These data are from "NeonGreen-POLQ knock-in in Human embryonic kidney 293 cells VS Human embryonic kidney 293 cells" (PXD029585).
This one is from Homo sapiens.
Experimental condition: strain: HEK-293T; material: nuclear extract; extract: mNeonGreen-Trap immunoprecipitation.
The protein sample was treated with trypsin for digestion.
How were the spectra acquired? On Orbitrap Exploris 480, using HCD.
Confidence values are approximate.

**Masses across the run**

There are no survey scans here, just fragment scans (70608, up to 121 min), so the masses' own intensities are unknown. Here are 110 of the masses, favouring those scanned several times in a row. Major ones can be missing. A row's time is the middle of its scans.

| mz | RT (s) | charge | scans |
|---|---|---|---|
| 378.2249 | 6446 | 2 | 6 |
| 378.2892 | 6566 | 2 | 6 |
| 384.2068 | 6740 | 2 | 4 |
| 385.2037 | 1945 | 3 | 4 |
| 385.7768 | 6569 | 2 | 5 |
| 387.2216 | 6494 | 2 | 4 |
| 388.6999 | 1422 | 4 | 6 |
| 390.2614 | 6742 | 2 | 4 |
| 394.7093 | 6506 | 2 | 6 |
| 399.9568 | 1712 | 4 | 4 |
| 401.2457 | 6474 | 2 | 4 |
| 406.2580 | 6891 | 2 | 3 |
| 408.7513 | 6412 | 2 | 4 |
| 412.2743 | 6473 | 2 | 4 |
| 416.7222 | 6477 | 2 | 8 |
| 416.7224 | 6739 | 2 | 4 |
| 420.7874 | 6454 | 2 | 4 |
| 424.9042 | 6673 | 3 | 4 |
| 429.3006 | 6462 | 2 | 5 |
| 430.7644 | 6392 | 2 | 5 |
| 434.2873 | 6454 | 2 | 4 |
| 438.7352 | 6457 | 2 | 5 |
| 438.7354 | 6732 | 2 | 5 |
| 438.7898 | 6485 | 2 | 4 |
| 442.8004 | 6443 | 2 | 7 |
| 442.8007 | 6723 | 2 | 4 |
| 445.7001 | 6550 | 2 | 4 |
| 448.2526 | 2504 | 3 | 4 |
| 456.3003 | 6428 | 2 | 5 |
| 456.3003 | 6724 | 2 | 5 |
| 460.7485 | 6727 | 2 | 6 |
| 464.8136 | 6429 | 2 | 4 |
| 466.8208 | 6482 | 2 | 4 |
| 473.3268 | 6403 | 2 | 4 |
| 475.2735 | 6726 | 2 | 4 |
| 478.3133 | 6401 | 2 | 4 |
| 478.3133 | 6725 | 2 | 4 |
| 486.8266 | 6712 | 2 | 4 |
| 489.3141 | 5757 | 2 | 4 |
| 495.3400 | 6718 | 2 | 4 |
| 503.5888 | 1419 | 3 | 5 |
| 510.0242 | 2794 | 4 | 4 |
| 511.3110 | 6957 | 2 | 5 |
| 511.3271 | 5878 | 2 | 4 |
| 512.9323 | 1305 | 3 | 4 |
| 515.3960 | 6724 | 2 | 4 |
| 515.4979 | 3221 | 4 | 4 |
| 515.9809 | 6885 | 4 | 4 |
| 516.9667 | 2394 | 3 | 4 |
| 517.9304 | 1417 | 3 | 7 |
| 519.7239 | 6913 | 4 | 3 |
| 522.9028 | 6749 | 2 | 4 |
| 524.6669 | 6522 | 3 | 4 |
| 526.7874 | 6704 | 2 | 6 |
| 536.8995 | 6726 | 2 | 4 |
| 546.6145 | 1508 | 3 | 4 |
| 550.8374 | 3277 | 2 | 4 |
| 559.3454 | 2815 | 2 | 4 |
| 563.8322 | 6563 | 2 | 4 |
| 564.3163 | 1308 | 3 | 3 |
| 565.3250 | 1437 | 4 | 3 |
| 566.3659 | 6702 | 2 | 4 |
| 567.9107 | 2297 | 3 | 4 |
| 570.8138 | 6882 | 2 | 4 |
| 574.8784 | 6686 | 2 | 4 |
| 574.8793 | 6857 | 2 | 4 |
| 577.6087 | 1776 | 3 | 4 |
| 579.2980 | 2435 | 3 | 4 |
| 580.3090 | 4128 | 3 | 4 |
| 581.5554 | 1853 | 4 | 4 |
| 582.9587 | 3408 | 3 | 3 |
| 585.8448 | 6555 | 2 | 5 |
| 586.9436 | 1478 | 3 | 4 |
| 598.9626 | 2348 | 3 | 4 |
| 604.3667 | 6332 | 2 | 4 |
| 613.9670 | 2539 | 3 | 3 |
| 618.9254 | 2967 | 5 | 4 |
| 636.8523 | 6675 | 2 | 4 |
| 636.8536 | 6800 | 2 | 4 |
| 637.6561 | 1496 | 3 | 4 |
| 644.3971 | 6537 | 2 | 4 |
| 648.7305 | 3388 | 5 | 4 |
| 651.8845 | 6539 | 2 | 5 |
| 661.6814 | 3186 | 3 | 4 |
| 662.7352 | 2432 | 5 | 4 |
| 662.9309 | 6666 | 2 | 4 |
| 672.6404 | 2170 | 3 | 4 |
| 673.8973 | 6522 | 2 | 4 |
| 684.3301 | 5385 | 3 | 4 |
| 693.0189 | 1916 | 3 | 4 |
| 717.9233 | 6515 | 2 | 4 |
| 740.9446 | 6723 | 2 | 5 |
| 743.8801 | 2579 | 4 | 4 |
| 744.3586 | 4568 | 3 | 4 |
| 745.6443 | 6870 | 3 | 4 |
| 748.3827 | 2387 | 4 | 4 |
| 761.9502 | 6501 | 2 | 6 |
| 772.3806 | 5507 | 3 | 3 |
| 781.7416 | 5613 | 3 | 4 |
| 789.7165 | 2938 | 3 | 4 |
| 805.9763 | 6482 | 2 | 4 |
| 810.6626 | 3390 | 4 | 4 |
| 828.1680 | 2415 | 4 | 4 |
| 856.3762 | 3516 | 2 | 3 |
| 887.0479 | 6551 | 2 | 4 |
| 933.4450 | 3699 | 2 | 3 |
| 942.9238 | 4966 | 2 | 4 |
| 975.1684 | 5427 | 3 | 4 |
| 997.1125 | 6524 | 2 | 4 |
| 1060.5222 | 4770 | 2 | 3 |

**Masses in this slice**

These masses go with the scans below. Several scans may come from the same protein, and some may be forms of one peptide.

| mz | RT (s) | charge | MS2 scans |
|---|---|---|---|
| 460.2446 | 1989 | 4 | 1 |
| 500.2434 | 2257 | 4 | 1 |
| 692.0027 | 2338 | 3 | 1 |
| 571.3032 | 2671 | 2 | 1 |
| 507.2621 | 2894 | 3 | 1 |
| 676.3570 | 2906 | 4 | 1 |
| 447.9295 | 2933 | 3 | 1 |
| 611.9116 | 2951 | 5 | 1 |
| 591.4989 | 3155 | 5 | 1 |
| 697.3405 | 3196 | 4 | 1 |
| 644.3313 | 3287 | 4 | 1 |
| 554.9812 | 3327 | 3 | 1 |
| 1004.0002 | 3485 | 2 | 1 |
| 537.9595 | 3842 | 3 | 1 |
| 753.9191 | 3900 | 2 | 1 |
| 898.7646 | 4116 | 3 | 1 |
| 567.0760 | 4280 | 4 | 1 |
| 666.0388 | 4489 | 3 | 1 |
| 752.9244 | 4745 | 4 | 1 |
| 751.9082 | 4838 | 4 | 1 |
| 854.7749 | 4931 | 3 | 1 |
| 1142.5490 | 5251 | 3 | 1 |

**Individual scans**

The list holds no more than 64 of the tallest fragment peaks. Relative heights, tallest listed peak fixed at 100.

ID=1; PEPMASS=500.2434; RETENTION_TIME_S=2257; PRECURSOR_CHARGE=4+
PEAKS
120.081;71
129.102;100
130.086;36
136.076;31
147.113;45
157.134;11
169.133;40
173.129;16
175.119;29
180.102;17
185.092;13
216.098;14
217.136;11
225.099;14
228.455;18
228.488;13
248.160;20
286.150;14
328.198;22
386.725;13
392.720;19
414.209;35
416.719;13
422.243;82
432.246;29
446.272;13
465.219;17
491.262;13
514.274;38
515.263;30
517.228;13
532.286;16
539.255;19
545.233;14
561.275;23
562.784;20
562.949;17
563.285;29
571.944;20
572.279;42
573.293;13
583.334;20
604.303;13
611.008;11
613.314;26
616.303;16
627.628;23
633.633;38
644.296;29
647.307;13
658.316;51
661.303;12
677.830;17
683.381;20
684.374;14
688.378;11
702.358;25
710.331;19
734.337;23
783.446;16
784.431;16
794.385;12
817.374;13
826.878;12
Possible peptides: {"VDRGSEETYRPEFPSTK": "very strong"}
Peak assignments: y1-18 129.102, imm. F 120.081, y1 147.113, y16^3 633.633, y1-17 130.086, imm. Y 136.076, b5 515.263, y4 432.246, b6 644.296, y10^2 613.314, y2 248.160, y9^2 562.784, b12^2 710.331, y11^2 677.830, a6 616.303, y10-18^2 604.303

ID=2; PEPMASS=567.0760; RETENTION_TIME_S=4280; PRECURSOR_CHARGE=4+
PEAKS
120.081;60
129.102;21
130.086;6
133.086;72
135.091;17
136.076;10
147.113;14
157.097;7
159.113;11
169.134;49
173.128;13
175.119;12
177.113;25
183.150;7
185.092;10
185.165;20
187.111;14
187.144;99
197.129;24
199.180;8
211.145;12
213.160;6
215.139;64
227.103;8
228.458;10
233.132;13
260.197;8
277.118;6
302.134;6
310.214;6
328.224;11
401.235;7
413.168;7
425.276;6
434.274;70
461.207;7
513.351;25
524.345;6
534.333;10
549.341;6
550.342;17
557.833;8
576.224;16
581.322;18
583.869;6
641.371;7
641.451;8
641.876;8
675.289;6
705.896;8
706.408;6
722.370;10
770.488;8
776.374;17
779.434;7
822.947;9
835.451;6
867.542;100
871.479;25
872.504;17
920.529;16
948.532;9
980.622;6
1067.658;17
Possible peptides: {"TLLPVPSFEDVSIPEKPKLR": "very strong"}
Peak assignments: y7 867.542, a2 187.144, y7^2 434.274, b2 215.139, imm. F 120.081, y4 513.351, y15^2 871.479, b2-18 197.129, y15^3 581.322, y9 1067.658, int. LP 211.145, y1 175.119, b3 328.224, y9^2 534.333, int. PS 185.092, y14^2 822.947, y12^2 705.896, int. PE 227.103, y6 770.488, y5 641.451, y13^2 779.434, int. PSFE 461.207, int. LP-28 183.150, int. PS-28 157.097, y10^2 583.869, y8 980.622, b5 524.345, b3-18 310.214, b4 425.276, int. DVS 302.134, int. FE 277.118

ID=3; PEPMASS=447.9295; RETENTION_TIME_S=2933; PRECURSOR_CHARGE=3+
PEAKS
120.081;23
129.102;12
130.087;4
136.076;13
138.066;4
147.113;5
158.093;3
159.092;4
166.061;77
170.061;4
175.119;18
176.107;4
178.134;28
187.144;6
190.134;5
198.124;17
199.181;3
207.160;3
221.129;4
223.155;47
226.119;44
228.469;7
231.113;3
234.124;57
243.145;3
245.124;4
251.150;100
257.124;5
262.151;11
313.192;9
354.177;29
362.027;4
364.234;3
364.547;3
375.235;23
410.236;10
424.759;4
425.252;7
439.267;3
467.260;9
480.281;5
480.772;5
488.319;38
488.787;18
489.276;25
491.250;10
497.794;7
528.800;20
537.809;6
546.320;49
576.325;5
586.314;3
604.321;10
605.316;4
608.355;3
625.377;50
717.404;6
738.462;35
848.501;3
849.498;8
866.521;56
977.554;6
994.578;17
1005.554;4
Possible peptides: {"QLNRLLGVSWR": "strong", "QLNRLLGVWSR": "very weak"}
The peaks leave doubt about the order of one residue pair.
Peak assignments (top candidate): b5 625.377, b6 738.462, y1 175.119, y5 604.321, b5^2 313.192, y6 717.404, imm. W 159.092, b5-17 608.355, b8-17^2 439.267, y5-18 586.314, y1-17 158.093

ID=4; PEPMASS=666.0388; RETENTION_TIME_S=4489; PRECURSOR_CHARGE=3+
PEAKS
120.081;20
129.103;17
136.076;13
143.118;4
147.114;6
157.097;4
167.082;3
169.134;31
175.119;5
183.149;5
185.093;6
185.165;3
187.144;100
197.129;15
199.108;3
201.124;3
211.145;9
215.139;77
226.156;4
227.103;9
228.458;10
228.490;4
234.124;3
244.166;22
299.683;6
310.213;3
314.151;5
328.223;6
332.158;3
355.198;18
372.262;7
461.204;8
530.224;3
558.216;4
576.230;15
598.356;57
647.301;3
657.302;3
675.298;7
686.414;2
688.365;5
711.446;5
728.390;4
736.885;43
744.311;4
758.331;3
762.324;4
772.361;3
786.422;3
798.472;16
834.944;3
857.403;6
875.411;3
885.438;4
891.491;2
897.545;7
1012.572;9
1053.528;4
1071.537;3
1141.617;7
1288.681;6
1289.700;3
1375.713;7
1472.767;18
Compared with scan 2, this peptide measures about 269.18 Da lighter. Recurring here: scan 2's b2 and b3. Shifted by that mass, divided by the ion's charge: scan 2's y4 to 244.166 (y2 here), y5 to 372.262 (y3 here), y7 to 598.356 (y5 here), y7^2 to 299.683 (y5^2 here), y8 to 711.446 (y6 here).
Possible peptides: {"TLLPVPSFEDVSIPEKPK": "very strong"}
Peak assignments: a2 187.144, b2 215.139, y5 598.356, y13^2 736.885, y2 244.166, imm. F 120.081, y13 1472.767, int. PEK 355.198, y1-18 129.103, y7 798.472, int. PSFED 576.230, b2-18 197.129, y9 1012.572, int. PE 227.103, int. LP 211.145, int. PSFE 461.204, int. PSFEDV 675.298, y10 1141.617, y8 897.545, y3 372.262, y12 1375.713, int. PS 185.093, b3 328.223, y11 1288.681, y5^2 299.683, y1 147.114, y6 711.446, y12^2 688.365, int. LP-28 183.149, int. PS-28 157.097, y2-18 226.156, y14^2 786.422, b3-18 310.213, int. PE-28 199.108, int. PS-18 167.082, y15^2 834.944, int. SI 201.124, y16^2 891.491

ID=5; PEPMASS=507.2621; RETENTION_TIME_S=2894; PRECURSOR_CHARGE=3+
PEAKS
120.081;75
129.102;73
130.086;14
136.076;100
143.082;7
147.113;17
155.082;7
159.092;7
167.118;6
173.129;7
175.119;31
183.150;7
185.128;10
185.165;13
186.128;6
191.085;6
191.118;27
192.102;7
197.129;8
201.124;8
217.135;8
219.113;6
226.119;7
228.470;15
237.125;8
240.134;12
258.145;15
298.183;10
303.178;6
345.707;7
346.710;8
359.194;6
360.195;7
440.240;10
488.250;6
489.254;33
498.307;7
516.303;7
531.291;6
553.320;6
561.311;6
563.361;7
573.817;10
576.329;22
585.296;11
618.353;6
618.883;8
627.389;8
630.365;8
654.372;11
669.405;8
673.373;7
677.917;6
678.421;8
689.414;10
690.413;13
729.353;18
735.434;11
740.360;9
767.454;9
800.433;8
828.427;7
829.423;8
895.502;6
Possible peptides: {"AFSMSTQLTIHQR": "very strong"}
Peak assignments: imm. F 120.081, y1 175.119, a2 191.118, y5 654.372, y3 440.240, y6 767.454, y7 895.502, y2 303.178, b2 219.113, y4 553.320

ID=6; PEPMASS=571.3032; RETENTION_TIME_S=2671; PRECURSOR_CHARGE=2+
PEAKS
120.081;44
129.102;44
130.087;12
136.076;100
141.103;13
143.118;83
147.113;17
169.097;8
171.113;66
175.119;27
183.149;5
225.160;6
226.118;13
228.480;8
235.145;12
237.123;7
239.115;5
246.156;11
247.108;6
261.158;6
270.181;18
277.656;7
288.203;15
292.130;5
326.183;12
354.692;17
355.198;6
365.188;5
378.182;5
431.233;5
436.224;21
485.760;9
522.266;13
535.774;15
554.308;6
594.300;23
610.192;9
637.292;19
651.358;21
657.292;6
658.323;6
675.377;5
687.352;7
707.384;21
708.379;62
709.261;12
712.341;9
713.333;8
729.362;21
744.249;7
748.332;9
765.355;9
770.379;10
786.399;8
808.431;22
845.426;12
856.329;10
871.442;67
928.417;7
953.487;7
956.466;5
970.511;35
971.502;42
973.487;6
Possible peptides: {"AVYTLYQQR": "very strong"}
Peak assignments: imm. Y 136.076, a2 143.118, b2 171.113, y7 971.502, y1 175.119, y4 594.300, y6 808.431, y5 707.384, y7-18 953.487, y3 431.233
Another precursor seems to contribute: KSLAEEQYQDFEAR (3+, m/z 571.94): y2 246.156, y4 522.266, y5 637.292, y6 765.355, b7 786.399, y7 928.417

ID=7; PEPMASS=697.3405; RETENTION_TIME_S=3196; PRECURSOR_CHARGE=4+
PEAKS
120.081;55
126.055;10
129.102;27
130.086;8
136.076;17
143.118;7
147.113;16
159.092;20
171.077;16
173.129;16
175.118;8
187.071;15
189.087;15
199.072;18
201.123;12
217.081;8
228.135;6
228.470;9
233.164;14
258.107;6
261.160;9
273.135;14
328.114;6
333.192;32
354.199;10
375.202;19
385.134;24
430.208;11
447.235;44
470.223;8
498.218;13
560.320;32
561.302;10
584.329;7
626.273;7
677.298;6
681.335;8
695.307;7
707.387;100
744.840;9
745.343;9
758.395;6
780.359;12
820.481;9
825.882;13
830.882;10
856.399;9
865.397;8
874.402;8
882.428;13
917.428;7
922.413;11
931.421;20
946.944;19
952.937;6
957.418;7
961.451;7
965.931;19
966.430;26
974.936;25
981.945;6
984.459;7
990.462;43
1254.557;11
Possible peptides: {"ESEGLQEQKENPHATSNSIFINWK": "strong"}
Peak assignments: y5 707.387, imm. F 120.081, y3 447.235, y2 333.192, y4 560.320, y1-18 129.102, b18-18^2 974.936, b4-18 385.134, b17-18^2 931.421, imm. W 159.092, int. FIN 375.202, b2-18 199.072, int. SI-28 173.129, y1 147.113, int. EG 187.071, a2 189.087, int. IF-28 233.164, b5-18 498.218, b14-18^2 780.359, int. SI 201.123, b11-18 1254.557, y3-17 430.208, y5^2 354.199, b15-18^2 830.882, b13-18^2 M+1 745.343, b13-18^2 744.840, int. IF 261.160, y1-17 130.086, b2 217.081, b16-18^2 874.402, b6-18 626.273, b3-18 328.114, int. QE 258.107, int. IN 228.135

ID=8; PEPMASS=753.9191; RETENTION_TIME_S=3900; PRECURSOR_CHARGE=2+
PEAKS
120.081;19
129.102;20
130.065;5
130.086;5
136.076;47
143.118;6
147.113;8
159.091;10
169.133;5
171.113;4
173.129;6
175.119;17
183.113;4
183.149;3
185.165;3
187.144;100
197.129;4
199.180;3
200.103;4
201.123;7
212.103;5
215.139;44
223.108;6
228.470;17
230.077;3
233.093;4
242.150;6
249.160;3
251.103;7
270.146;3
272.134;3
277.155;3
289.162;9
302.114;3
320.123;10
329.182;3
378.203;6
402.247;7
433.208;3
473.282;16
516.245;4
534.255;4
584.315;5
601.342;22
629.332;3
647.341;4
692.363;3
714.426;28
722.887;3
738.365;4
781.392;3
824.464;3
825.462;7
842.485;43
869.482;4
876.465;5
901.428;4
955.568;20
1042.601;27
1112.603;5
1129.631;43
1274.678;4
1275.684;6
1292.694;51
Possible peptides: {"TIYSSLQLQALNR": "very strong"}
Peak assignments: a2 187.144, y11 1292.694, imm. Y 136.076, b2 215.139, y7 842.485, y10 1129.631, y6 714.426, y9 1042.601, y5 601.342, y8 955.568, y1 175.119, y4 473.282, y2 289.162, int. YS 251.103, y7-17 825.462, int. SL 201.123, y3 402.247, int. SL-28 173.129, b3 378.203, int. LQ 242.150, y11-18 M+1 1275.684, int. YS-28 223.108, y10-17 1112.603, y5-17 584.315, int. YS-18 233.093, b6-18 647.341, y11-18 1274.678, int. QA 200.103, b2-18 197.129, b5-18 534.255, int. SL-18 183.113, int. SLQ 329.182, y2-17 272.134, int. IY 277.155, int. IY-28 249.160

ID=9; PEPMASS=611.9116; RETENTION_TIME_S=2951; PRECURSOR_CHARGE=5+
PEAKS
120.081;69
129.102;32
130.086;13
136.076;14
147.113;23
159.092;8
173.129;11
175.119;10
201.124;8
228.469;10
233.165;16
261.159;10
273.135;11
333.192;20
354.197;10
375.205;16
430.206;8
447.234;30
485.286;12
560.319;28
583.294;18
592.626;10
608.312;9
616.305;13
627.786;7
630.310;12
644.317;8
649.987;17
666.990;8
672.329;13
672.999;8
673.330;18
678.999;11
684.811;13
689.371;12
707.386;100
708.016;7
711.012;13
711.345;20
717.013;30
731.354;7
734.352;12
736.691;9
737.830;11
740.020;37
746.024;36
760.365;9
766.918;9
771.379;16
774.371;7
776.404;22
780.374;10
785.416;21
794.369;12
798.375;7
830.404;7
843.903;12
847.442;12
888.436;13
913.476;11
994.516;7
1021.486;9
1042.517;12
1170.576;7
Compared with scan 7, the neutral mass is about 269.19 Da heavier. The peaks in common include that scan's y1, y2, y3, y4, y5 and y5^2.
Possible peptides: {"LRESEGLQEQKENPHATSNSIFINWK": "very strong"}
Peak assignments: y5 707.386, imm. F 120.081, b20^3 746.024, y1-18 129.102, y3 447.234, b19^3 717.013, y4 560.319, y1 147.113, b7 785.416, y2 333.192, b17^3 649.987, int. IF-28 233.165, b13^2 771.379, int. FIN 375.205, b6 672.329, b16^3 616.305, b15^2 888.436, y1-17 130.086, b9 1042.517, b18^3 678.999, int. SI-28 173.129, b8 913.476, int. IF 261.159, y5^2 354.197, b15^3 592.626, precursor-18^5 608.312, int. SI 201.124, y3-17 430.206, imm. W 159.092, b10 1170.576

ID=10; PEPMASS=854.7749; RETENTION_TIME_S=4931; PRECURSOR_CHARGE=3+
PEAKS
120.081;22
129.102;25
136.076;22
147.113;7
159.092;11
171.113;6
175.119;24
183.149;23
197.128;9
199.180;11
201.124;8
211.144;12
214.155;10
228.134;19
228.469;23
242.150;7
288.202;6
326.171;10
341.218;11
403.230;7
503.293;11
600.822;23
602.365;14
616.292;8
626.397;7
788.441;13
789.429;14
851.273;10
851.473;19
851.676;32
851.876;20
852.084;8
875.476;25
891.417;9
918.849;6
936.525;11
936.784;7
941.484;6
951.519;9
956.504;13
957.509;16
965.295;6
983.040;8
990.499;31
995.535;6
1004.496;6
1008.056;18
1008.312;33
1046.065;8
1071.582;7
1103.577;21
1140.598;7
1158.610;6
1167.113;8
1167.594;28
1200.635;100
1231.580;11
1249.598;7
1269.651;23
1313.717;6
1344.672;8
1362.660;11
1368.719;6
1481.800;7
Possible peptides: {"SKDLGSSTDLGTSLPLDSWVNITR": "strong"}
Peak assignments: y10 1200.635, y8 990.499, y7 875.476, y1 175.119, y10^2 600.822, y9 1103.577, y5 602.365, y6 788.441, b14 1362.660, b13-18 1231.580, y4 503.293, imm. W 159.092, int. PLD 326.171, b9 891.417, b14-18 1344.672, b13-18^2 616.292, b13 1249.598, b10 1004.496, y11 1313.717

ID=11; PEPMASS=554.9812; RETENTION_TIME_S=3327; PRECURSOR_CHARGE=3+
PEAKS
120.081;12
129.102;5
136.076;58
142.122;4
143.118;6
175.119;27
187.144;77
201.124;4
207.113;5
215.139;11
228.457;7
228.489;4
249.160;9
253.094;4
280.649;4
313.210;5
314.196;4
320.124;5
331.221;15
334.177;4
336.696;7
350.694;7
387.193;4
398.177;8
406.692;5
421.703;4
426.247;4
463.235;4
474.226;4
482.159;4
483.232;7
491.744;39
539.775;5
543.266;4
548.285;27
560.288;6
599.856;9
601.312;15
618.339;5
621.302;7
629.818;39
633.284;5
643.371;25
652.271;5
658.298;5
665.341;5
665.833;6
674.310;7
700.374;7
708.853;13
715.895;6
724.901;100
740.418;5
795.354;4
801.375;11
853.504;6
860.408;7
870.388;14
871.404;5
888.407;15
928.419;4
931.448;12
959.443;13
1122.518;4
Possible peptides: {"TIYSSLQLQALNRR": "strong"}
Peak assignments: y12^2 724.901, a2 187.144, imm. Y 136.076, y1 175.119, y11^2 643.371, y2 331.221, b2 215.139, y10^2 599.856, y12-18^2 715.895, y7-17 853.504, y6-17 740.418, y2-18 313.210, y2-17 314.196, int. SL 201.124

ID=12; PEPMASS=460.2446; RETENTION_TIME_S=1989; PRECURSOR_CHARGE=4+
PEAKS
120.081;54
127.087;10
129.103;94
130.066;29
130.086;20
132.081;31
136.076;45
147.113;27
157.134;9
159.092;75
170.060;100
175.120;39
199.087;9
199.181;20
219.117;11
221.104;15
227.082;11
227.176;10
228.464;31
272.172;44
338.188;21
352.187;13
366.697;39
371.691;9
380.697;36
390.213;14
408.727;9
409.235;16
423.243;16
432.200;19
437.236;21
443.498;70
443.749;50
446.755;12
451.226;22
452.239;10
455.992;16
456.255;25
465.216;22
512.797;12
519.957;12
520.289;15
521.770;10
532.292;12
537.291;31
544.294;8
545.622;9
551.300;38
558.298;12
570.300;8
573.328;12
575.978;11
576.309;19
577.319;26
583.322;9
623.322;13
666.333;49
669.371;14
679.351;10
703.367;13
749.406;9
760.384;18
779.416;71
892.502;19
Possible peptides: {"WGPARPGSHLLEQHPR": "very strong"}
Peak assignments: imm. W 159.092, y6 779.416, y5 666.333, y2 272.172, y1 175.120, y15^3 551.300, y4 537.291, y7 892.502, precursor-17^4 455.992, y3 409.235, y6^2 390.213, y14^3 532.292, y7^2 446.755, b10-17^2 521.770, y13^2 749.406

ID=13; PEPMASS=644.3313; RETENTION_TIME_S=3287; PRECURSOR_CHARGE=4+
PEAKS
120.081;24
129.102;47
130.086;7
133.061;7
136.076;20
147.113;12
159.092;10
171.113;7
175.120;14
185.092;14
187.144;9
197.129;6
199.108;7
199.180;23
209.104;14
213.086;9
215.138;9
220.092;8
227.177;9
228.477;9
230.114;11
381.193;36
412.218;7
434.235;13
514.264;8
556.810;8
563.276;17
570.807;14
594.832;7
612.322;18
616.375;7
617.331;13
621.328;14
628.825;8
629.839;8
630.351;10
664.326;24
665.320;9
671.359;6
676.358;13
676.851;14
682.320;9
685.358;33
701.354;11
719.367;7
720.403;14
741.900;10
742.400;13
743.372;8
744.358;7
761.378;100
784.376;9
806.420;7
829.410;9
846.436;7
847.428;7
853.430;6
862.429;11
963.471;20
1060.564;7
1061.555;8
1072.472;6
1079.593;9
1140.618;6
Possible peptides: {"KPDAKPENFITQIETTPTETASR": "very strong"}
Peak assignments: y7 761.378, y7^2 381.193, b12^2 685.358, imm. F 120.081, y6 664.326, y9 963.471, b11-18^2 612.322, y5 563.276, y1 175.120, b11^2 621.328, b10^2 570.807, b12-17^2 676.851, int. PD-28 185.092, b13^2 M+1 742.400, y4 434.235, b12-18^2 676.358, int. TQ 230.114, y8 862.429, b13^2 741.900, int. PD 213.086, int. IT-28 187.144, int. IT 215.138, b9^2 514.264, y7-18 743.372, y7-17 744.358, int. TP 199.108, int. TP-28 171.113, b4 412.218, b14^2 806.420, int. IT-18 197.129

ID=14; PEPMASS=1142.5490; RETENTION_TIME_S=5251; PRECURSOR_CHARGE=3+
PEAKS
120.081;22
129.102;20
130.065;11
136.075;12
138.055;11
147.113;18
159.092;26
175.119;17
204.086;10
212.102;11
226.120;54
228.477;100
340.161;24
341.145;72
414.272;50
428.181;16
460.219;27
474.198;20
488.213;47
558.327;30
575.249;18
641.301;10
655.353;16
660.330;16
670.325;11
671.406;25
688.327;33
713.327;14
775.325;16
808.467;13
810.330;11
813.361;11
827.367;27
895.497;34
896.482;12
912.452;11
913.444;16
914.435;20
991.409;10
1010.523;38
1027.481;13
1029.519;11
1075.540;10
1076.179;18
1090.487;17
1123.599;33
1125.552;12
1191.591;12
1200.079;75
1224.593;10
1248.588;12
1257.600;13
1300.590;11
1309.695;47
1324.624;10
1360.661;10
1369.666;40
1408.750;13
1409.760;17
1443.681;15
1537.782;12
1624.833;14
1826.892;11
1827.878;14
Possible peptides: {"ISPQDFPQNPGFGDVSDSEVWLDSHLGSPGLK": "very strong"}
Peak assignments: y23^2 1200.079, int. PQD 341.145, int. PQ 226.120, y4 414.272, y12 1309.695, int. PQDF 488.213, y26^2 1369.666, y10 1010.523, y9 895.497, y11 1123.599, b6 688.327, y6 558.327, imm. W 159.092, y7 671.406, int. PQN 340.161, imm. F 120.081, y1-18 129.102, int. PGFGD 474.198, y1 147.113, y13 M+1 1409.760, y12^2 655.353, b8 913.444, y15 1624.833, int. PQDFPQ 713.327, y8 808.467, y13 1408.750, b9 1027.481, y24-17^2 1248.588, y14 1537.782, b6-18 670.325, int. NP 212.102, y17 1826.892, int. PQNPGF 641.301, y26-18^2 1360.661

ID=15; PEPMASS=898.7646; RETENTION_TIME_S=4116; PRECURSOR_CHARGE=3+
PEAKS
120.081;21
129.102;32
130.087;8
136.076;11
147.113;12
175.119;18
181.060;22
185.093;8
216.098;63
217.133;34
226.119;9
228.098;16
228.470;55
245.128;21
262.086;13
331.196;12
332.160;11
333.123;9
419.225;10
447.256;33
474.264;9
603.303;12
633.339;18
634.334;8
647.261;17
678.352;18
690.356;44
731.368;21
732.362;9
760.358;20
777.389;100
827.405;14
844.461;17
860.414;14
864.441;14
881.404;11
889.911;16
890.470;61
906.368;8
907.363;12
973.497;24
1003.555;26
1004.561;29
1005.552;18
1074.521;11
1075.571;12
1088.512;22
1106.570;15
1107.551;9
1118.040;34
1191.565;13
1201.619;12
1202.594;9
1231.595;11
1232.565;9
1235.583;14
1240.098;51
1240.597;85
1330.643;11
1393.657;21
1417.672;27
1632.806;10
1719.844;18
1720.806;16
Possible peptides: {"SQPFSGEEISSKSELDELQEEVAR": "very strong"}
Peak assignments: y22^2 M+1 1240.597, b2 216.098, y22^2 1240.098, y20^2 1118.040, y12 1417.672, y8 973.497, y9 1088.512, imm. F 120.081, y6 731.368, y1 175.119, y15 1719.844, y7 844.461, y15^2 860.414, y21^2 1191.565, y10 1201.619, y5 603.303, y19^2 1074.521, y22-17^2 1231.595, y11 1330.643, int. PFS 332.160, y14 1632.806, y4 474.264

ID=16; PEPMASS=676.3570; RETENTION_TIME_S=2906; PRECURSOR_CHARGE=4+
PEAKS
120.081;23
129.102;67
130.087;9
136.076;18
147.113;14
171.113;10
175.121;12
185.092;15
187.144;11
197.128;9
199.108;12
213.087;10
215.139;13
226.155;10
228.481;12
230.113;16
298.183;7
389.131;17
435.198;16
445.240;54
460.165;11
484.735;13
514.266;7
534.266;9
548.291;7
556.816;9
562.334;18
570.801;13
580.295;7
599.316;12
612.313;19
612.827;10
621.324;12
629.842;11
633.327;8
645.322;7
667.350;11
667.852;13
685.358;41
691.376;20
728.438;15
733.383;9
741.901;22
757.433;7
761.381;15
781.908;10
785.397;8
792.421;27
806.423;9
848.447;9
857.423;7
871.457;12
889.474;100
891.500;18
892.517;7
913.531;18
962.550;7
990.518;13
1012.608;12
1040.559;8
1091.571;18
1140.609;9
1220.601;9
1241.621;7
Against scan 13, the neutral mass is about 128.10 Da heavier. The peaks in common include that scan's b9^2, b10^2, b11^2, b12^2, b13^2 and b14^2. Moved by the same mass, divided by the ion's charge: scan 13's y4 to 562.334 (y5 here), y5 to 691.376 (y6 here), y6 to 792.421 (y7 here), y7 to 889.474 (y8 here), y7^2 to 445.240 (y8^2 here).
Possible peptides: {"KPDAKPENFITQIETTPTETASRK": "very strong"}
Peak assignments: y8 889.474, y1-18 129.102, y8^2 445.240, b12^2 685.358, y7 792.421, imm. F 120.081, b13^2 741.901, y6 691.376, b11-18^2 612.313, y5 562.334, y10 1091.571, int. TQ 230.113, int. PD-28 185.092, y1 147.113, y12^2 M+1 667.852, b10^2 570.801, int. IT 215.139, y9 990.518, y8-18 871.457, int. TP 199.108, b11^2 621.324, y12^2 667.350, int. IT-28 187.144, int. PD 213.087, int. TP-28 171.113, b2 226.155, b11-17^2 612.827, y14^2 781.908, int. IT-18 197.128, y1-17 130.087, b10 1140.609, y11 1220.601, b14^2 806.423, b15-17^2 848.447, b13-17^2 733.383, b9^2 514.266

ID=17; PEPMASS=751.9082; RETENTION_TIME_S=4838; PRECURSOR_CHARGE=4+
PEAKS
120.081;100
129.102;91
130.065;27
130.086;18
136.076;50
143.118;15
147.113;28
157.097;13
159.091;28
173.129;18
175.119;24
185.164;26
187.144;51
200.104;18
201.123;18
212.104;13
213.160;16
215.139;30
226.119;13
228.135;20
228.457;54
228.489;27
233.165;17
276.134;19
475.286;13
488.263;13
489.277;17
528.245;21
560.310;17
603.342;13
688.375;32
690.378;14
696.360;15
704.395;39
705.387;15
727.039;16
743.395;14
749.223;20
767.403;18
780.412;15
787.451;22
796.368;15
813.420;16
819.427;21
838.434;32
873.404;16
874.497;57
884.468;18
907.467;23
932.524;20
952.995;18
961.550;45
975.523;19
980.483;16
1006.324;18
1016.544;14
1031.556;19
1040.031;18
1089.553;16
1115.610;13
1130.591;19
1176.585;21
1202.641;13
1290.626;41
Possible peptides: {"FQQTQYLALPERAELAASLGLTQTQVK": "strong"}
Peak assignments: imm. F 120.081, y1-18 129.102, y8 874.497, imm. Y 136.076, y6 704.395, b14^2 838.434, y1 147.113, b2 276.134, y1-17 130.086, b8 980.483, b6 796.368, y5 603.342, y4 475.286

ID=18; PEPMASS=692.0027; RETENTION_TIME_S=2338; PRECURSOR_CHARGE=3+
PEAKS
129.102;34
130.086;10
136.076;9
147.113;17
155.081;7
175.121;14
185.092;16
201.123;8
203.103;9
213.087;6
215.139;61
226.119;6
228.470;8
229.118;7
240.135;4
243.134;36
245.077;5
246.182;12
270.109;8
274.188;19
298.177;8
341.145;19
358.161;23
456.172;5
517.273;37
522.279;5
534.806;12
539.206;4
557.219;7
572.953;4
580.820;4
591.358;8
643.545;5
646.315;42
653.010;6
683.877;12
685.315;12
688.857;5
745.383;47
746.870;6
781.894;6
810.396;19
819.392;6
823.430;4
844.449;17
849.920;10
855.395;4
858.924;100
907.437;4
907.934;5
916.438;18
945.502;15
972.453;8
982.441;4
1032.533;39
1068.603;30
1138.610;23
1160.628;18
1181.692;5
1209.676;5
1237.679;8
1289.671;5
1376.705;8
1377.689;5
Possible peptides: {"LEDPGADSEKSTVVEGGEVR": "very strong"}
Peak assignments: y17^2 858.924, a2 215.139, y7 745.383, y6 646.315, y10 1032.533, y5 517.273, b2 243.134, b3 358.161, int. DPGA 341.145, y2 274.188, y16^2 810.396, y18^2 916.438, y11 1160.628, y8 844.449, int. DP-28 185.092, y9 945.502, y1 175.121, y17-18^2 849.920, int. DPG 270.109, y19-17^2 972.453, y13 1376.705, int. TV 201.123, int. VE 229.118, int. PGADSE 557.219, int. PG 155.081, y15^2 781.894, int. DP 213.087, int. PGA 226.119, y18-17^2 907.934, int. ED 245.077, y12 1289.671, y13^2 688.857, y11^2 580.820, y18-18^2 907.437, y17^3 572.953

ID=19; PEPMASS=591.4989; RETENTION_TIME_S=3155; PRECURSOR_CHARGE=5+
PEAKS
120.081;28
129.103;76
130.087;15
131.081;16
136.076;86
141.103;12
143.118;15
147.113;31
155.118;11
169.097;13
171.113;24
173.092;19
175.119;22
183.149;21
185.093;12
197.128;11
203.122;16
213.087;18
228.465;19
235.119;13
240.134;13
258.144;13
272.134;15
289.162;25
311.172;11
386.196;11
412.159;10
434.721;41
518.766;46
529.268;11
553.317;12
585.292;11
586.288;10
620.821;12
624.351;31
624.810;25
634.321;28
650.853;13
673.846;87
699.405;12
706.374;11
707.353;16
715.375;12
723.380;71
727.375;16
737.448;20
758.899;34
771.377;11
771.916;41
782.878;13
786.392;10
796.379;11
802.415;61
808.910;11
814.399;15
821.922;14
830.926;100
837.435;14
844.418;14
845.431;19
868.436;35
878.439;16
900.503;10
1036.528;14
Possible peptides: {"QYHPVVHPLDLKYDPDPAPHMENLK": "strong"}
Peak assignments: imm. Y 136.076, y1-18 129.103, y9^2 518.766, y7^2 434.721, y7 868.436, y1 147.113, y5 634.321, y11^2 624.810, b6-17 707.353, y1-17 130.087, b7-17 844.418, y9 1036.528, y6 771.377, b10-17^2 585.292, b6-18 706.374, y6^2 386.196, b3-17 412.159

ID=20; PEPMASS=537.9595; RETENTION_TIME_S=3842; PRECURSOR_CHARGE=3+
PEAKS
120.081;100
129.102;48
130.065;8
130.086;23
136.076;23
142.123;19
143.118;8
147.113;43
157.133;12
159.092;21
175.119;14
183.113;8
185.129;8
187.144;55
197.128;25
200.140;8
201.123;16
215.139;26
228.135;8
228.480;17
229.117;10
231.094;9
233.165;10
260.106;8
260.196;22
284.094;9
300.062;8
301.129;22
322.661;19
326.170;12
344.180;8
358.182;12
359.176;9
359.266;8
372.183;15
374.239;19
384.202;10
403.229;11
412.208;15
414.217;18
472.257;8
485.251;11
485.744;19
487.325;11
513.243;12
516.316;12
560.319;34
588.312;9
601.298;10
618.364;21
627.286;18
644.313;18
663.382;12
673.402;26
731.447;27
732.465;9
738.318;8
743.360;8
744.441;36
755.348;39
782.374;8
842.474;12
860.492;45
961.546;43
Possible peptides: {"VFHENQLAIWNLK": "very strong"}
Peak assignments: imm. F 120.081, y1-18 129.102, y1 147.113, b6 755.348, y6 744.441, y4 560.319, y5 673.402, y1-17 130.086, y2 260.196, imm. W 159.092, y3 374.239, b5 627.286, b4 513.243, a4 485.251, b3 384.202, b6-17 738.318

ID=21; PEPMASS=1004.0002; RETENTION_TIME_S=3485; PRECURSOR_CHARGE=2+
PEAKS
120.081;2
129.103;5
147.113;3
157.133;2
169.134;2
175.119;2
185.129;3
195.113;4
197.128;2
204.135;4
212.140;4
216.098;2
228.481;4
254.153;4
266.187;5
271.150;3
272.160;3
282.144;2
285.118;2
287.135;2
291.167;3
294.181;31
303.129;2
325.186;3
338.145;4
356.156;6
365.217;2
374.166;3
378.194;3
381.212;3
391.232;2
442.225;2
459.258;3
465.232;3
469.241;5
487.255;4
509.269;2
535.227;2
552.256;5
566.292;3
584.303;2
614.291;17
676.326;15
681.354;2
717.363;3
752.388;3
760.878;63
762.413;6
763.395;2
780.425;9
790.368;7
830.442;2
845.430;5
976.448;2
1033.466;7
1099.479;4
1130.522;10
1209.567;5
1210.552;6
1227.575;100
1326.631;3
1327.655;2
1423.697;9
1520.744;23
Possible peptides: {"ALSAGSPPVPPGWNPNSSSGK": "very strong"}
Peak assignments: y12 1227.575, y15^2 760.878, int. PPV 294.181, y15 1520.744, y12^2 614.291, y7 676.326, y11 1130.522, b9 780.425, y14 1423.697, y10 1033.466, y8 790.368, y12-17 1210.552, b9-18 762.413, y1-18 129.103, b6-18 469.241, int. PPGWN 552.256, y12-18 1209.567, int. PP 195.113, b6 487.255, y2 204.135, b3-18 254.153, y13 1326.631, y5 465.232, a6 459.258, b2 185.129, b7-18 566.292, y3 291.167, b3 272.160, y4 378.194, b4-18 325.186, int. SPPV 381.212, y1 147.113, y9 976.448, b7 584.303, int. SPP 282.144, a2 157.133, int. SAG 216.098, int. PV-28 169.134, int. SAGS 303.129, b8 681.354, int. PPVP 391.232, int. PV 197.128

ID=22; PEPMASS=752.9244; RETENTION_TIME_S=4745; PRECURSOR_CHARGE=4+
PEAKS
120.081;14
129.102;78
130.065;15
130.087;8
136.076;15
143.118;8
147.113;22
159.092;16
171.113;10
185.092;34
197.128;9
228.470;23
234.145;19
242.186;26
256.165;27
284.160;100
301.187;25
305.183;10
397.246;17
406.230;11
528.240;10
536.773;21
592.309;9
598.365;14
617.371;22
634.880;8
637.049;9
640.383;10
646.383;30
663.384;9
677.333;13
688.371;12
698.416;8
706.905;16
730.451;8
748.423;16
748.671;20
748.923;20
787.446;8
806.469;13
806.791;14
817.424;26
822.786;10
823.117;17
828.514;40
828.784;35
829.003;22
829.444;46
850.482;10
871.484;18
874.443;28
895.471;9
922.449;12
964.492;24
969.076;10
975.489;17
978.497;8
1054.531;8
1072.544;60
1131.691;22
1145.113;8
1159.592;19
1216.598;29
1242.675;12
Possible peptides: {"(ac)-AAVLKPVLLGLRDAPVHGSPTGPGAWTASK": "very strong"}
Peak assignments: b3 284.160, y1-18 129.102, y11 1072.544, b16^2 828.514, y25^3 828.784, b2 185.092, b19^3 646.383, y13 1216.598, y9 874.443, a3 256.165, y8 817.424, int. LK 242.186, b18^3 617.371, y1 147.113, y11^2 536.773, precursor-17^4 748.671, precursor-17^4 M+1 748.923, y2 234.145, y26^3 871.484, b4 397.246, y10 975.489, y28^4 706.905, imm. W 159.092, precursor-18^4 748.423, b17^3 598.365, y14^2 677.333, b25^3 806.469, y25^2 1242.675, y4 406.230, int. AV 171.113, y3 305.183, b19^2 969.076, int. PV 197.128, y5 592.309, int. AV-28 143.118, y1-17 130.087, b14^2 730.451, y11-18 1054.531

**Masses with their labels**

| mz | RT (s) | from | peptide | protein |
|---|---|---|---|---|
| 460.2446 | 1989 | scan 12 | WGPARPGSHLLEQHPR | USP54 |
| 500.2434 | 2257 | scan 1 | VDRGSEETYRPEFPSTK | USP54 |
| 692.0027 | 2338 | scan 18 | LEDPGADSEKSTVVEGGEVR | DLX1 |
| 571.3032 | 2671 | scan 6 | AVYTLYQQR | TEX10 |
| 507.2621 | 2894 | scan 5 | AFSMSTQLTIHQR | ZNF7 |
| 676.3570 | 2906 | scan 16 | KPDAKPENFITQIETTPTETASRK | NSL1 |
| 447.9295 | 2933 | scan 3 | QLNRLLGVSWR | TEX10 |
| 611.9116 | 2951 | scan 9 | LRESEGLQEQKENPHATSNSIFINWK | TEX10 |
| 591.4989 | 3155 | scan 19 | QYHPVVHPLDLKYDPDPAPHMENLK | NSL1 |
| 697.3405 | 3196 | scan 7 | ESEGLQEQKENPHATSNSIFINWK | TEX10 |
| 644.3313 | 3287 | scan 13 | KPDAKPENFITQIETTPTETASR | NSL1 |
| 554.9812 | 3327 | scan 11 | TIYSSLQLQALNRR | DLX1 |
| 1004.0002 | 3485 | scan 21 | ALSAGSPPVPPGWNPNSSSGK | DLX1 |
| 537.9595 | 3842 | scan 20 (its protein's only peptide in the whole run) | VFHENQLAIWNLK | KIAA1586 (rests on one peptide) |
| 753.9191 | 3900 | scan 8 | TIYSSLQLQALNR | DLX1 |
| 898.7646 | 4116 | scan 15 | SQPFSGEEISSKSELDELQEEVAR | USP54 |
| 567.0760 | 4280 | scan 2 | TLLPVPSFEDVSIPEKPKLR | MRPL16 |
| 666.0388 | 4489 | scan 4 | TLLPVPSFEDVSIPEKPK | MRPL16 |
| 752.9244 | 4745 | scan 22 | (ac)-AAVLKPVLLGLRDAPVHGSPTGPGAWTASK | PDCD2L |
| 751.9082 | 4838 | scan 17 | FQQTQYLALPERAELAASLGLTQTQVK | DLX1 (or a close relative) |
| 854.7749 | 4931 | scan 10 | SKDLGSSTDLGTSLPLDSWVNITR | USP54 |
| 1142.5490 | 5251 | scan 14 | ISPQDFPQNPGFGDVSDSEVWLDSHLGSPGLK | ZNF7 |

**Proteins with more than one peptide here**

- Scans 1, 10, 12 and 15: 4 peptides of Ubiquitin carboxyl-terminal hydrolase 54 (USP54, Q70EL1). These scans cover residues 638-653, 727-750, 1110-1126 and 1245-1268 of its 1684 residues.
- Scans 2 and 4: 2 peptides of Large ribosomal subunit protein uL16m (MRPL16, Q9NX20). These scans cover residues 32-51 of its 251 residues.
- Scans 3, 6, 7 and 9: 4 peptides of Testis-expressed protein 10 (TEX10, Q9NXF1). These scans cover residues 245-270, 478-488 and 505-513 of its 929 residues.
- Scans 5 and 14: 2 peptides of Zinc finger protein 7 (ZNF7, P17097). These scans cover residues 111-142 and 533-545 of its 686 residues.
- Scans 8, 11, 17, 18 and 21: 5 peptides of Homeobox protein DLX-1 (DLX1, P56177). These scans cover residues 101-120, 133-173 and 204-224 of its 255 residues. 1 of the peptides could also come from a close relative.
- Scans 13, 16 and 19: 3 peptides of Kinetochore-associated protein NSL1 homolog (NSL1, Q96IY1). These scans cover residues 150-174 and 227-250 of its 281 residues.